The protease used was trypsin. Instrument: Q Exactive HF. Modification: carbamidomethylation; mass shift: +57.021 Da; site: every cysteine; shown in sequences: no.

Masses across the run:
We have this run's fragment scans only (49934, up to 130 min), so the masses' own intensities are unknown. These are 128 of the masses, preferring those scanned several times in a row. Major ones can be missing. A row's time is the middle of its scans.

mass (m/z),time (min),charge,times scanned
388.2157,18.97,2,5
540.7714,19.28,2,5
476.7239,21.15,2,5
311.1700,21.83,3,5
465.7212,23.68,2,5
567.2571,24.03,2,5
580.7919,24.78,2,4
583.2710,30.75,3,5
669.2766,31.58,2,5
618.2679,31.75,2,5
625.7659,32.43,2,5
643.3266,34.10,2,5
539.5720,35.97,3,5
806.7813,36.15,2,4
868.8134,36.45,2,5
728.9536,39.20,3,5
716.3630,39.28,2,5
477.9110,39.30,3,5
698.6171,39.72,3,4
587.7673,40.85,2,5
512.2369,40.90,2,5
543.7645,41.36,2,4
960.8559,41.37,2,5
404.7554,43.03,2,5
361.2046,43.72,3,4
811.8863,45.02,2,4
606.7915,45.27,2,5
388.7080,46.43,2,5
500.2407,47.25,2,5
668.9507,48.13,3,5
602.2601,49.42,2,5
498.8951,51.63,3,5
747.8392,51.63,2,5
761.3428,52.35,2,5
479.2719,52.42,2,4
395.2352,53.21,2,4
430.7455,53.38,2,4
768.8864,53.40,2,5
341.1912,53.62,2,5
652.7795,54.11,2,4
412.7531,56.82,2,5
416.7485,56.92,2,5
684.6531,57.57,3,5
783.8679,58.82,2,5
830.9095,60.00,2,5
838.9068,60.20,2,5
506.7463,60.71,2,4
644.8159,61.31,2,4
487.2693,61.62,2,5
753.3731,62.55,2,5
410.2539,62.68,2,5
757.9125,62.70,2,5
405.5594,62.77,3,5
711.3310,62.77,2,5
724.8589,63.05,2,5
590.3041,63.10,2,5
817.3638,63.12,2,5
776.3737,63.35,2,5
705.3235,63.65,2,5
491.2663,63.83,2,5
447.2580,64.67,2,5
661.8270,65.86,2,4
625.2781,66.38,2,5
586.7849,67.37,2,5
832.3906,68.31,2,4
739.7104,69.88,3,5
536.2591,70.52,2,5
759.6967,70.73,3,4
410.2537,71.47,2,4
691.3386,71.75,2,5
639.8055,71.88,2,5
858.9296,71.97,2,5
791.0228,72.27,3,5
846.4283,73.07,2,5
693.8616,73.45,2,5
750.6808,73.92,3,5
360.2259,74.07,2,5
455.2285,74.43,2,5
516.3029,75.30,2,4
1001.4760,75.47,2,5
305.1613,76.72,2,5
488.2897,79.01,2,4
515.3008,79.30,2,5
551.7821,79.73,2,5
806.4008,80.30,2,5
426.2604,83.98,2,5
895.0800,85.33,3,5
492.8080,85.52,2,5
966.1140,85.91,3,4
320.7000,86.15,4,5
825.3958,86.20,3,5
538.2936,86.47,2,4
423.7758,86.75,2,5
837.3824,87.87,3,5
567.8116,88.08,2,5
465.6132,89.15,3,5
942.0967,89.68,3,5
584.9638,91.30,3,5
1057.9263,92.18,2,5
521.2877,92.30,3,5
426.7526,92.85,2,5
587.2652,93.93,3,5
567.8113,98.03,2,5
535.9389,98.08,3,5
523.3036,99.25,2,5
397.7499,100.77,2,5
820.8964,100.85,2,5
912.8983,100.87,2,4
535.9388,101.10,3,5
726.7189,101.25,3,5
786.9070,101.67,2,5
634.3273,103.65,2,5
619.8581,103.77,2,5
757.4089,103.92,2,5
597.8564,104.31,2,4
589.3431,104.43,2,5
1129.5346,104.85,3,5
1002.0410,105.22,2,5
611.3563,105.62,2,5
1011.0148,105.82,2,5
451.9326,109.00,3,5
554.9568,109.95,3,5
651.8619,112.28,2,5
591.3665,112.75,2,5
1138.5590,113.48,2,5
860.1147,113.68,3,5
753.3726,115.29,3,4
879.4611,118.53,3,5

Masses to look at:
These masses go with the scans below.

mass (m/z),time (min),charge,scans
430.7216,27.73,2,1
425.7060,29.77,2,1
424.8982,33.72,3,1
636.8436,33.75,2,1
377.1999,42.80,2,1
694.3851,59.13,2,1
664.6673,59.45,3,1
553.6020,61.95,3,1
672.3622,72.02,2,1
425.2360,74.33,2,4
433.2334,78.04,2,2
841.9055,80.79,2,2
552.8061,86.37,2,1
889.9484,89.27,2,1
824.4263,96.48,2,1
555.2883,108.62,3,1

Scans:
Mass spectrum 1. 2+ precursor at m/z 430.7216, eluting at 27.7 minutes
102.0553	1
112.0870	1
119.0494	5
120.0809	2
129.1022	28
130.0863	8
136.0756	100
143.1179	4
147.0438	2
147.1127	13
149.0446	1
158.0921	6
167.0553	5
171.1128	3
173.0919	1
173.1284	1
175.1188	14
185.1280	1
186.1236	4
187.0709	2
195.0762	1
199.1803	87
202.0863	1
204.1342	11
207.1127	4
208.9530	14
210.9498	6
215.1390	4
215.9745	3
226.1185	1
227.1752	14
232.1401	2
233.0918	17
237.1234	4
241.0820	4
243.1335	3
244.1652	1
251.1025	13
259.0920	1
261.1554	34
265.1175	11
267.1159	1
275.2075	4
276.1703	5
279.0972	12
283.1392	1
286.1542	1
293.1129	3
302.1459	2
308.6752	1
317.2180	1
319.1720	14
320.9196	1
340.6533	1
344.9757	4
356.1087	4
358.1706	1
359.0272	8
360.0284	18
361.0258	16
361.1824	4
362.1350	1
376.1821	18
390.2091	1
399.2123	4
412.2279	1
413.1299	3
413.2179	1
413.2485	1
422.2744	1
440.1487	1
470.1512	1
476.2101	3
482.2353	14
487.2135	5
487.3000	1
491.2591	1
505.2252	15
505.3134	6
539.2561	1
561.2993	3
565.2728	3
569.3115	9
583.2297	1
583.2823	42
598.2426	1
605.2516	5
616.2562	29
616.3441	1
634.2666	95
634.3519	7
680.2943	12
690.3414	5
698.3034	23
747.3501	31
Peptide: LIEEDGGK
Certainty: 99%
Interpreted peaks: 102.0553 is imm E; 129.1022 is y1-H2O; 130.0863 is y1-NH3; 147.1127 is y1; 186.1236 is y2-H2O; 199.1803 is a2; 204.1342 is y2; 215.1390 is int(IE-CO); 227.1752 is b2; 241.0820 is int(EE-H2O); 243.1335 is int(IE); 259.0920 is int(EE); 261.1554 is y3; 358.1706 is y4-H2O; 376.1821 is y4; 487.2135 is y5-H2O; 505.2252 is y5; 616.2562 is y6-H2O; 634.2666 is y6; 747.3501 is y7

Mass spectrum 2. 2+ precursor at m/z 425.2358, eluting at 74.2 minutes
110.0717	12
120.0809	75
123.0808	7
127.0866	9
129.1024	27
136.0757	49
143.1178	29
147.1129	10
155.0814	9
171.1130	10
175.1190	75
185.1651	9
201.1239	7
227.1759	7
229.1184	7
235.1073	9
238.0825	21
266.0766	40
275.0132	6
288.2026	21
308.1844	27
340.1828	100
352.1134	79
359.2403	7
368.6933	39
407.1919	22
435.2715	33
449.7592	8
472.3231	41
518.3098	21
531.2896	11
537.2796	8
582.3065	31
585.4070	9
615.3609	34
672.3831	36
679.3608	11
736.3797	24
Peptide: LGPM(ox)FLR
Certainty: 99%
Interpreted peaks: 120.0809 is imm F; 127.0866 is int(GP-CO); 143.1178 is a2; 155.0814 is int(GP); 171.1130 is b2; 175.1190 is y1; 288.2026 is y2; 308.1844 is y5-CH4SO^2; 340.1828 is y5^2; 368.6933 is y6^2; 435.2715 is y3; 518.3098 is y4-CH4SO; 582.3065 is y4; 615.3609 is y5-CH4SO; 672.3831 is y6-CH4SO; 679.3608 is y5; 736.3797 is y6

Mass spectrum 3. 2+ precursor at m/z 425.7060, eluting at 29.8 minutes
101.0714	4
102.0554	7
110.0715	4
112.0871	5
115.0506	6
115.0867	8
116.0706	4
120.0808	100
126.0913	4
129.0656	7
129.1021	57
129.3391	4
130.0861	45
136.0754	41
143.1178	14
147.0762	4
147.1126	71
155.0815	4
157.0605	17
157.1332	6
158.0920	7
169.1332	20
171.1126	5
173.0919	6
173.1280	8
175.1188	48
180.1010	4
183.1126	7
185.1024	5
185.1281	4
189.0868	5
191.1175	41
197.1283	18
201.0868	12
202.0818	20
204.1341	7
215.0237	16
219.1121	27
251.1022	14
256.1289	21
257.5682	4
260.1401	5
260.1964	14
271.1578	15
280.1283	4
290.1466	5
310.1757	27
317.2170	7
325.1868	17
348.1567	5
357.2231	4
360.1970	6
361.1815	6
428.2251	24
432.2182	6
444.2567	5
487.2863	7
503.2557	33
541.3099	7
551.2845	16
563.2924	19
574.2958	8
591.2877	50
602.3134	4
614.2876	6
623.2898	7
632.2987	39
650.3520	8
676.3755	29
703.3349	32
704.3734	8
Peptide: FAEAAADR
Certainty: 99%
Interpreted peaks: 102.0554 is imm E; 112.0871 is imm R-NH3; 120.0808 is imm F; 158.0920 is y1-NH3; 175.1188 is y1; 191.1175 is a2; 219.1121 is b2; 290.1466 is y2; 348.1567 is b3; 361.1815 is y3; 432.2182 is y4; 503.2557 is y5; 614.2876 is y6-H2O; 632.2987 is y6; 703.3349 is y7

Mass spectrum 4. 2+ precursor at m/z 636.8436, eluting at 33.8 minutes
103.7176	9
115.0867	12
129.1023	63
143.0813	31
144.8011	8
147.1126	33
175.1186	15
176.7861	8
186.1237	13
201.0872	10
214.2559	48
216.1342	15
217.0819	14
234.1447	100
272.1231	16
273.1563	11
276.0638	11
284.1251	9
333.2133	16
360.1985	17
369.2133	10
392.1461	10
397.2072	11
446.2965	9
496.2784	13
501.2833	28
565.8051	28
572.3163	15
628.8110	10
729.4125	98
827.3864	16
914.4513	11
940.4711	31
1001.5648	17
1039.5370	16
Peptide: AAESGKPADIVSK
Certainty: 99%
Interpreted peaks: 115.0867 is a2; 129.1023 is y1-H2O; 143.0813 is b2; 147.1126 is y1; 186.1237 is int(GK); 201.0872 is int(AE); 216.1342 is y2-H2O; 217.0819 is int(ES); 234.1447 is y2; 272.1231 is b3; 273.1563 is int(SGK); 284.1251 is int(PAD); 333.2133 is y3; 397.2072 is int(PADI); 446.2965 is y4; 496.2784 is int(PADIV); 501.2833 is y10^2; 565.8051 is y11^2; 729.4125 is y7; 827.3864 is b9; 940.4711 is b10; 1001.5648 is y10; 1039.5370 is b11

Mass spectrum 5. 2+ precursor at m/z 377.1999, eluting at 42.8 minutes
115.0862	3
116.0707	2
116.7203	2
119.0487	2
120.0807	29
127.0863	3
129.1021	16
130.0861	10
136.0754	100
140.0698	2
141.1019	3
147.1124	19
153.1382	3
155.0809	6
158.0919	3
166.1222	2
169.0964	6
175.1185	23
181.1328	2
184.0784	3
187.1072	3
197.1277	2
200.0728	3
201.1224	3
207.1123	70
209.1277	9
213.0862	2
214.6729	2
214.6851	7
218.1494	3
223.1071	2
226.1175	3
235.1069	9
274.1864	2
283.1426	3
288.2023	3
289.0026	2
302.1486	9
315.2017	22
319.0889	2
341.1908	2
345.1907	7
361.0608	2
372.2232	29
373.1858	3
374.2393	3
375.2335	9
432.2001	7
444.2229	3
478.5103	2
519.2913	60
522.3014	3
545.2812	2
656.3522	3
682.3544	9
Peptide: AYFGPAK
Certainty: 99%
Interpreted peaks: 120.0807 is imm F; 127.0863 is int(GP-CO); 129.1021 is y1-H2O; 130.0861 is y1-NH3; 136.0754 is imm Y; 141.1019 is int(PA-CO); 147.1124 is y1; 155.0809 is int(GP); 169.0964 is int(PA); 201.1224 is y2-NH3; 207.1123 is a2; 218.1494 is y2; 226.1175 is int(GPA); 235.1069 is b2; 302.1486 is int(FGP); 315.2017 is y3; 372.2232 is y4; 373.1858 is int(FGPA); 519.2913 is y5; 682.3544 is y6

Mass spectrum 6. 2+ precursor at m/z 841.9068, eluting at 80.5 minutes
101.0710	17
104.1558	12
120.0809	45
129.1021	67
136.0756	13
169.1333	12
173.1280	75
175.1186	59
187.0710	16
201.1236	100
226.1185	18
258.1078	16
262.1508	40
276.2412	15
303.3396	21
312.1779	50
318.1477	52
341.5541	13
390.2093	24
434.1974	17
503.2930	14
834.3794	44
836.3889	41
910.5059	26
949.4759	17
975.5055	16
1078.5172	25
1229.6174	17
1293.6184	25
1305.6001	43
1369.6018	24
Peptide: TVLGSM(ox)ELDAM(ox)LSQR
Certainty: 99%
Interpreted peaks: 101.0710 is imm Q; 173.1280 is a2; 175.1186 is y1; 187.0710 is int(DA); 201.1236 is b2; 390.2093 is y3; 503.2930 is y4; 836.3889 is y7; 949.4759 is y8; 1078.5172 is y9; 1305.6001 is y12-CH4SO; 1369.6018 is y12

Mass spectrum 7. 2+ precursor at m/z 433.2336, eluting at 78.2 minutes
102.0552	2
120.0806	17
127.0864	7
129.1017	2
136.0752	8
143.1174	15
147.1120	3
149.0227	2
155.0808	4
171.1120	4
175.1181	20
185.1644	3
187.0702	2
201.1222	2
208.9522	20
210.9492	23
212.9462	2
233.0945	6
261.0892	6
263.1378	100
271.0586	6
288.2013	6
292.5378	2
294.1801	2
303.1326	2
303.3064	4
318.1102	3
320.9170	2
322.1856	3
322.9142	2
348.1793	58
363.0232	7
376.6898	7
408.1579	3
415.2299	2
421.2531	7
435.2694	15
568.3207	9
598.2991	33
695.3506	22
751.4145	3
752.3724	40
Against scan 2, this peptide measures about 16.00 Da heavier. Recurring here: that scan's b2, y1, y2 and y3. Shifted by that mass, divided by the ion's charge: scan 2's y4 to 598.2991, y5 to 695.3506, y5^2 to 348.1793, y6 to 752.3724, y6^2 to 376.6898.
Peptide: LGPM(diox)FLR
Certainty: 90%
Interpreted peaks: 120.0806 is imm F; 127.0864 is int(GP-CO); 143.1174 is a2; 155.0808 is int(GP); 171.1120 is b2; 175.1181 is y1; 233.0945 is int(PM(diox)-CO); 261.0892 is int(PM(diox)); 288.2013 is y2; 318.1102 is int(GPM(diox)); 348.1793 is y5^2; 376.6898 is y6^2; 408.1579 is int(PM(diox)F); 435.2694 is y3; 598.2991 is y4; 695.3506 is y5; 752.3724 is y6

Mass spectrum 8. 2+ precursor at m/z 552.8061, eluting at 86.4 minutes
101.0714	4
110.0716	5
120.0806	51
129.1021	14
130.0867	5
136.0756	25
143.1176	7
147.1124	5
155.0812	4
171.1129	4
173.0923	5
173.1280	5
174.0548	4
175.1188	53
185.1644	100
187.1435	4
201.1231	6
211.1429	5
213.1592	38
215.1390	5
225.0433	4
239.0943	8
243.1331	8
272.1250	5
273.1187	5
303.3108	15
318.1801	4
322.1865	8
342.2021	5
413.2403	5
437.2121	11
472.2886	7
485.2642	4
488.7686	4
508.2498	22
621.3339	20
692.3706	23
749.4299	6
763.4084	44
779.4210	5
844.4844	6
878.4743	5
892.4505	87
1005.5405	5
Peptide: VIEAALAFDR
Certainty: 99%
Interpreted peaks: 120.0806 is imm F; 175.1188 is y1; 185.1644 is a2; 213.1592 is b2; 215.1390 is int(IE-CO); 243.1331 is int(IE); 272.1250 is int(EAA); 273.1187 is y2-NH3; 342.2021 is b3; 413.2403 is b4; 437.2121 is y3; 508.2498 is y4; 621.3339 is y5; 692.3706 is y6; 763.4084 is y7; 892.4505 is y8; 1005.5405 is y9

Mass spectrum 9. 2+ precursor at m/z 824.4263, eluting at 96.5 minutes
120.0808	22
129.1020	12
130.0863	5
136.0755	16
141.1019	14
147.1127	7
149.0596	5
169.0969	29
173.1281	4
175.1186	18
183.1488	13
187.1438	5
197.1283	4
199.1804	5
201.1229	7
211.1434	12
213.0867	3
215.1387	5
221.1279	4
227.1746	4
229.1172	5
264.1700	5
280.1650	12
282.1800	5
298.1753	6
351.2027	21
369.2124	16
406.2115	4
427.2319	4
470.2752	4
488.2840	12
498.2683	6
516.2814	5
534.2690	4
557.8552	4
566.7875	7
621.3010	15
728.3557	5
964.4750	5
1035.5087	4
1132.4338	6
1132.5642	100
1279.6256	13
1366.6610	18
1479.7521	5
Peptide: APLSFPATLESGACVK
Certainty: 99%
Interpreted peaks: 120.0808 is imm F; 129.1020 is y1-H2O; 130.0863 is y1-NH3; 141.1019 is a2; 147.1127 is y1; 169.0969 is b2; 173.1281 is int(LS-CO); 183.1488 is int(PL-CO); 187.1438 is int(TL-CO); 197.1283 is int(TL-H2O); 201.1229 is int(LS); 211.1434 is int(PL); 215.1387 is int(TL); 264.1700 is b3-H2O; 280.1650 is int(PLS-H2O); 282.1800 is b3; 298.1753 is int(PLS); 351.2027 is b4-H2O; 369.2124 is b4; 406.2115 is y3; 488.2840 is a5; 498.2683 is b5-H2O; 516.2814 is b5; 534.2690 is y5; 566.7875 is y11^2; 621.3010 is y6; 964.4750 is y9; 1035.5087 is y10; 1132.5642 is y11; 1279.6256 is y12; 1366.6610 is y13; 1479.7521 is y14

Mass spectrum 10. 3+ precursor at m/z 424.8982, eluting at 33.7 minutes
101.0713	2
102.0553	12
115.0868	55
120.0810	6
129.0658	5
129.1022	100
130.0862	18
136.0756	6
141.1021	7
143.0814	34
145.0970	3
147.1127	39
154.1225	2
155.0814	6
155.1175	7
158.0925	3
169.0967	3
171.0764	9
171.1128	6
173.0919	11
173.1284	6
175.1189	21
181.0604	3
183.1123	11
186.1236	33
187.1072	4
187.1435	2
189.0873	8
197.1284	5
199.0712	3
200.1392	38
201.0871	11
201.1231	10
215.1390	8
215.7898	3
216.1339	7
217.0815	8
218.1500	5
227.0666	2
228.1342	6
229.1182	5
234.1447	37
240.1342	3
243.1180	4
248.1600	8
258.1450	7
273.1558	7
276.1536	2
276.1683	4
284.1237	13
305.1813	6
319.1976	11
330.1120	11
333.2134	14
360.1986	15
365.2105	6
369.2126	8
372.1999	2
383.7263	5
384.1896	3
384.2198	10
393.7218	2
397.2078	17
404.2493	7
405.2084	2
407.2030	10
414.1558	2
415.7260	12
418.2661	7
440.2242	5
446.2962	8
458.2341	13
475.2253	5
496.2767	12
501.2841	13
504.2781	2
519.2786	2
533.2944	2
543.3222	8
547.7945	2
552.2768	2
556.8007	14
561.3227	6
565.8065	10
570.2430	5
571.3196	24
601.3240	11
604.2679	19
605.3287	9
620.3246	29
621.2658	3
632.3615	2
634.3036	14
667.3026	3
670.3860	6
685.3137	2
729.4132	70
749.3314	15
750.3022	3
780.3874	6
Same neutral mass as scan 4, in a different charge state and at about the same time. Shared peaks include that scan's b2, y1, y2, y3, y4, y7, y10^2 and y11^2.
Peptide: AAESGKPADIVSK
Certainty: 99%
Interpreted peaks: 102.0553 is imm E; 115.0868 is a2; 129.1022 is y1-H2O; 130.0862 is y1-NH3; 143.0814 is b2; 147.1127 is y1; 215.1390 is y4-NH3^2; 216.1339 is y2-H2O; 234.1447 is y2; 273.1558 is int(SGK); 284.1237 is int(PAD); 333.2134 is y3; 365.2105 is y7^2; 397.2078 is int(PADI); 446.2962 is y4; 496.2767 is int(PADIV); 501.2841 is y10^2; 556.8007 is y11-H2O^2; 561.3227 is y5; 565.8065 is y11^2; 601.3240 is y12^2; 632.3615 is y6; 729.4132 is y7

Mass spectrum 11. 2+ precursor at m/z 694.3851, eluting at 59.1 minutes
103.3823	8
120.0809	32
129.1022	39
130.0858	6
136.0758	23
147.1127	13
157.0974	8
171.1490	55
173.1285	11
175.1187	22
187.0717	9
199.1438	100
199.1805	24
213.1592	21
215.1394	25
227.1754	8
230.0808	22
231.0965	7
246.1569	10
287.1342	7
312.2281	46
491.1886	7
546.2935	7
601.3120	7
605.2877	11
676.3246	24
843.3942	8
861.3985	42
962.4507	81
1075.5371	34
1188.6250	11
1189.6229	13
Peptide: VVLLTGQAGNATDK at M+1
Certainty: 99%
Interpreted peaks: 129.1022 is y1-H2O; 130.0858 is y1-NH3; 147.1127 is y1; 171.1490 is a2; 199.1438 is b2; 199.1805 is int(LL-CO); 213.1592 is int(VL); 215.1394 is int(LT); 227.1754 is int(LL); 287.1342 is int(TGQ); 312.2281 is b3; 605.2877 is y6; 676.3246 is y7; 843.3942 is y9-H2O; 861.3985 is y9; 962.4507 is y10; 1075.5371 is y11; 1188.6250 is y12; 1189.6229 is y12+i

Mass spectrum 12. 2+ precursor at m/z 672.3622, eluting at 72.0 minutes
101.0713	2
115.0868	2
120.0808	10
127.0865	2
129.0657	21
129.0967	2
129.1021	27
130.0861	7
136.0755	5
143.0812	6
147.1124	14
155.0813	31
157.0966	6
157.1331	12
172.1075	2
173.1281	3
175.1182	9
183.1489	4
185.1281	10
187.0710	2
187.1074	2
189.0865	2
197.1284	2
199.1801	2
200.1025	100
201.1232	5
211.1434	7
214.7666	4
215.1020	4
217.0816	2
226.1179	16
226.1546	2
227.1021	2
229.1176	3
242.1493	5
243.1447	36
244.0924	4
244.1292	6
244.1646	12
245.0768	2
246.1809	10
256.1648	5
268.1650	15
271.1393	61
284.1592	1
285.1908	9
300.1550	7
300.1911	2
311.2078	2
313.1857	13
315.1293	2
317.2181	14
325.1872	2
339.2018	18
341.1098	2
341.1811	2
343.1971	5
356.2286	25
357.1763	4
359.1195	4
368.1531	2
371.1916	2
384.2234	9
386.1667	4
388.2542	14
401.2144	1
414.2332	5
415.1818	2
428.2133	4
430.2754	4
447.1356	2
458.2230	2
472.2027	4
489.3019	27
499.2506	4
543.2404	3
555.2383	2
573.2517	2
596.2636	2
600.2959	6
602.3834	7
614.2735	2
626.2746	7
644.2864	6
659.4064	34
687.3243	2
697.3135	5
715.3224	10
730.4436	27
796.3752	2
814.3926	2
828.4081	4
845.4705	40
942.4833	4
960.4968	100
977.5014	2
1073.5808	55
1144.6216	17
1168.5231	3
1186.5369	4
Peptide: AGAALDDAGITAAVK
Certainty: 99%
Interpreted peaks: 101.0713 is a2; 115.0868 is int(AA-CO); 129.0657 is b2; 129.1021 is y1-H2O; 130.0861 is y1-NH3; 143.0812 is int(AA); 147.1124 is y1; 157.1331 is int(AL-CO); 172.1075 is a3; 185.1281 is int(AL); 187.0710 is int(DA); 200.1025 is b3; 201.1232 is int(LD-CO); 226.1179 is int(TAA-H2O); 229.1176 is int(LD); 242.1493 is int(AGI); 243.1447 is a4; 244.0924 is int(DAG); 244.1292 is int(TAA); 246.1809 is y2; 256.1648 is int(AAL); 271.1393 is b4; 300.1550 is int(ALD); 300.1911 is y3-NH3; 313.1857 is int(GAAL); 317.2181 is y3; 343.1971 is int(AGIT); 356.2286 is a5; 357.1763 is int(DAGI); 359.1195 is int(DDAG); 371.1916 is int(AALD); 384.2234 is b5; 388.2542 is y4; 414.2332 is y9-H2O^2; 415.1818 is int(ALDD); 489.3019 is y5; 499.2506 is b6; 596.2636 is b7-H2O; 602.3834 is y6; 614.2735 is b7; 659.4064 is y7; 730.4436 is y8; 845.4705 is y9; 942.4833 is y10-H2O; 960.4968 is y10; 1073.5808 is y11; 1144.6216 is y12

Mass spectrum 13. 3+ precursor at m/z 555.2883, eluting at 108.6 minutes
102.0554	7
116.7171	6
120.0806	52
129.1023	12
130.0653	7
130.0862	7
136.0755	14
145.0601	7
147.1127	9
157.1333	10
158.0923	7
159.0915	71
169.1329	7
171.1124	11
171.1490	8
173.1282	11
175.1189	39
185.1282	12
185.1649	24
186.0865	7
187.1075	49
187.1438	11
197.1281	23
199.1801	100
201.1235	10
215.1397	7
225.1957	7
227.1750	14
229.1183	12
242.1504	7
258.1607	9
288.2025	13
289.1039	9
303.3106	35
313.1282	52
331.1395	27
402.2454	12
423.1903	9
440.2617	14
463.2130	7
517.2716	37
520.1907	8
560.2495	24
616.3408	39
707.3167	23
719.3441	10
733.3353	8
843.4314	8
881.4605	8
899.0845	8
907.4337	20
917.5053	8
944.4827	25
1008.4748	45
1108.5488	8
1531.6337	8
Peptide: IIGSWVTSLFHM(ox)EK
Certainty: 99%
Interpreted peaks: 102.0554 is imm E; 120.0806 is imm F; 129.1023 is y1-H2O; 130.0862 is y1-NH3; 147.1127 is y1; 159.0915 is imm W; 199.1801 is a2; 227.1750 is b2; 313.1282 is int(GSW-H2O); 331.1395 is int(GSW); 423.1903 is y3; 560.2495 is y4; 707.3167 is y5; 719.3441 is y12^2; 843.4314 is y7-CH4SO; 907.4337 is y7; 944.4827 is y8-CH4SO; 1008.4748 is y8

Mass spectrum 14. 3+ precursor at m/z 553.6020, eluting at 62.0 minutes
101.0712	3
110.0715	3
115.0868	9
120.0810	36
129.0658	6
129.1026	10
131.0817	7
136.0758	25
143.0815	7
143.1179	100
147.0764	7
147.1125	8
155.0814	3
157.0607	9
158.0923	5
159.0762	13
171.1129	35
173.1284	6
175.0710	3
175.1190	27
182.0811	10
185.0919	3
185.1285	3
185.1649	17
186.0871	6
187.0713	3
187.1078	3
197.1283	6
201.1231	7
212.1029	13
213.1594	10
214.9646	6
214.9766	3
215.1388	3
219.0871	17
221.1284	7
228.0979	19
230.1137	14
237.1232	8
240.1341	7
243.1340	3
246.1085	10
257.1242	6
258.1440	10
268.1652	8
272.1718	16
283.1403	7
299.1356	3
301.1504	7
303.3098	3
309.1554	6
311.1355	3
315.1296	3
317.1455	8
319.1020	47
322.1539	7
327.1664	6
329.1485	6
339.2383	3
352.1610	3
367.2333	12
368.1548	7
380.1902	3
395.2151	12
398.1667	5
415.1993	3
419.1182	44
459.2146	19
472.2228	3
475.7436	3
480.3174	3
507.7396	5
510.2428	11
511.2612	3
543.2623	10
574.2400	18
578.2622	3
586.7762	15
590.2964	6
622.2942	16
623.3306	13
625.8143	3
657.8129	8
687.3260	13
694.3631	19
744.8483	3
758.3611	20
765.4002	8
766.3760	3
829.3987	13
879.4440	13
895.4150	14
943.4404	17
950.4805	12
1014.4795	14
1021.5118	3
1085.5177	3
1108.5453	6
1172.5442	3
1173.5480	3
Peptide: GLSSAASAANAAIDHM(ox)R
Certainty: 99%
Interpreted peaks: 110.0715 is imm H; 143.1179 is a2; 158.0923 is y1-NH3; 171.1129 is b2; 175.1190 is y1; 228.0979 is int(SSA-H2O); 230.1137 is y3^2; 240.1341 is b3-H2O; 246.1085 is int(SSA); 257.1242 is int(AAN); 258.1440 is b3; 301.1504 is int(AASA); 317.1455 is int(SSAA); 322.1539 is y2; 327.1664 is b4-H2O; 395.2151 is y3-CH4SO; 415.1993 is y7^2; 459.2146 is y3; 472.2228 is y8^2; 475.7436 is y9-CH4SO^2; 507.7396 is y9^2; 510.2428 is y4-CH4SO; 511.2612 is y10-CH4SO^2; 543.2623 is y10^2; 574.2400 is y4; 578.2622 is y11-NH3^2; 586.7762 is y11^2; 590.2964 is y12-CH4SO^2; 622.2942 is y12^2; 625.8143 is y13-CH4SO^2; 657.8129 is y13^2; 687.3260 is y5; 694.3631 is y6-CH4SO; 744.8483 is y15^2; 758.3611 is y6; 765.4002 is y7-CH4SO; 829.3987 is y7; 879.4440 is y8-CH4SO; 943.4404 is y8; 950.4805 is y9-CH4SO; 1014.4795 is y9; 1021.5118 is y10-CH4SO; 1085.5177 is y10; 1108.5453 is y11-CH4SO; 1172.5442 is y11; 1173.5480 is y11+i

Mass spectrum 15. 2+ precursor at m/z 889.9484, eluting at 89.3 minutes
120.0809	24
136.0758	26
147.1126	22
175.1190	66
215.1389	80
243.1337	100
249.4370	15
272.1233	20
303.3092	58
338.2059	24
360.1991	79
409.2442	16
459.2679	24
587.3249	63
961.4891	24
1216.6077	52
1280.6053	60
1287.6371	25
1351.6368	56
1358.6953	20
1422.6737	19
Peptide: ELIAAGDFM(ox)QVQVGQR at M+1
Certainty: 99%
Interpreted peaks: 120.0809 is imm F; 175.1190 is y1; 215.1389 is a2; 243.1337 is b2; 338.2059 is b3-H2O; 360.1991 is y3; 409.2442 is b4-H2O; 459.2679 is y4; 587.3249 is y5; 961.4891 is y8; 1216.6077 is y11-CH4SO; 1280.6053 is y11; 1287.6371 is y12-CH4SO; 1351.6368 is y12; 1422.6737 is y13

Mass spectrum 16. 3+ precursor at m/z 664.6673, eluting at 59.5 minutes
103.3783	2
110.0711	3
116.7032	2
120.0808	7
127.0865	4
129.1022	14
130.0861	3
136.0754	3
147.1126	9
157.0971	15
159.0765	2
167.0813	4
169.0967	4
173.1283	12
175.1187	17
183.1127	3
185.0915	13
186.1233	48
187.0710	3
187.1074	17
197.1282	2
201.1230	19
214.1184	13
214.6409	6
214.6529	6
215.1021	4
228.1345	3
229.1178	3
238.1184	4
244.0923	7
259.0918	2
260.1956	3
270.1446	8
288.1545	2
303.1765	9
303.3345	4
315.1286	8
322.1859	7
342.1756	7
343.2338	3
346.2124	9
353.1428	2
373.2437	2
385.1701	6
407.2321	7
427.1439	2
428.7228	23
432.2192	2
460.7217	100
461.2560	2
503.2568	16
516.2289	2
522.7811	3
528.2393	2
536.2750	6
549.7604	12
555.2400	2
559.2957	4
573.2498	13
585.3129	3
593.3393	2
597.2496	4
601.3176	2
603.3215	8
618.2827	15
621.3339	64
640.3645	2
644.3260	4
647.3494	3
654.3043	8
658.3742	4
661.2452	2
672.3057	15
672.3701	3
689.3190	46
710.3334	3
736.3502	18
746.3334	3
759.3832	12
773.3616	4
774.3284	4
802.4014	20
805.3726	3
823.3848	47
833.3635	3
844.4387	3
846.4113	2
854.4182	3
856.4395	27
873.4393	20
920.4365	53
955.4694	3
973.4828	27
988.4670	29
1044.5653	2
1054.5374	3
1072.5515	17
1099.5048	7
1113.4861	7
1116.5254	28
Peptide: LSSIKEEEGVPSAEEM(ox)IK
Certainty: 98%
Interpreted peaks: 129.1022 is y1-H2O; 130.0861 is y1-NH3; 147.1126 is y1; 173.1283 is a2; 183.1127 is b2-H2O; 201.1230 is b2; 260.1956 is y2; 270.1446 is b3-H2O; 288.1545 is b3; 343.2338 is y3-CH4SO; 385.1701 is int(PSAE); 407.2321 is y3; 428.7228 is y8-CH4SO^2; 460.7217 is y8^2; 516.2289 is int(KEEE); 536.2750 is y4; 601.3176 is y5-CH4SO; 640.3645 is b6-H2O; 658.3742 is b6; 661.2452 is int(PSAEEM(ox)); 736.3502 is y6; 759.3832 is y7-CH4SO; 805.3726 is y7-H2O; 823.3848 is y7; 856.4395 is y8-CH4SO; 920.4365 is y8; 955.4694 is b9-H2O; 973.4828 is b9; 1054.5374 is b10-H2O; 1072.5515 is b10
Probably mixed in: NVQDAIADAEQR (2+, m/z 665.32): 175.1187 is y1; 214.1184 is b2; 303.1765 is y2; 342.1756 is b3; 432.2192 is y3; 503.2568 is y4; 528.2393 is b5; 618.2827 is y5; 689.3190 is y6; 802.4014 is y7; 873.4393 is y8; 988.4670 is y9; 1116.5254 is y10

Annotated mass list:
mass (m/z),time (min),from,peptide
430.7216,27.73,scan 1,LIEEDGGK
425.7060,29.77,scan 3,FAEAAADR
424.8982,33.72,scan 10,AAESGKPADIVSK
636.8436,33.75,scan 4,AAESGKPADIVSK
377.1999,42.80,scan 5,AYFGPAK
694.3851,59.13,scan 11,VVLLTGQAGNATDK at M+1
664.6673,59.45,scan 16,LSSIKEEEGVPSAEEM(ox)IK
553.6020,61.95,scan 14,GLSSAASAANAAIDHM(ox)R
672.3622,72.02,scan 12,AGAALDDAGITAAVK
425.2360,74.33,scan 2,LGPM(ox)FLR
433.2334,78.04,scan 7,LGPM(diox)FLR
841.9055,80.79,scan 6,TVLGSM(ox)ELDAM(ox)LSQR
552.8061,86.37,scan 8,VIEAALAFDR
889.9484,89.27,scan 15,ELIAAGDFM(ox)QVQVGQR at M+1
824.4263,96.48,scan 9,APLSFPATLESGACVK
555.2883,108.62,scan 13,IIGSWVTSLFHM(ox)EK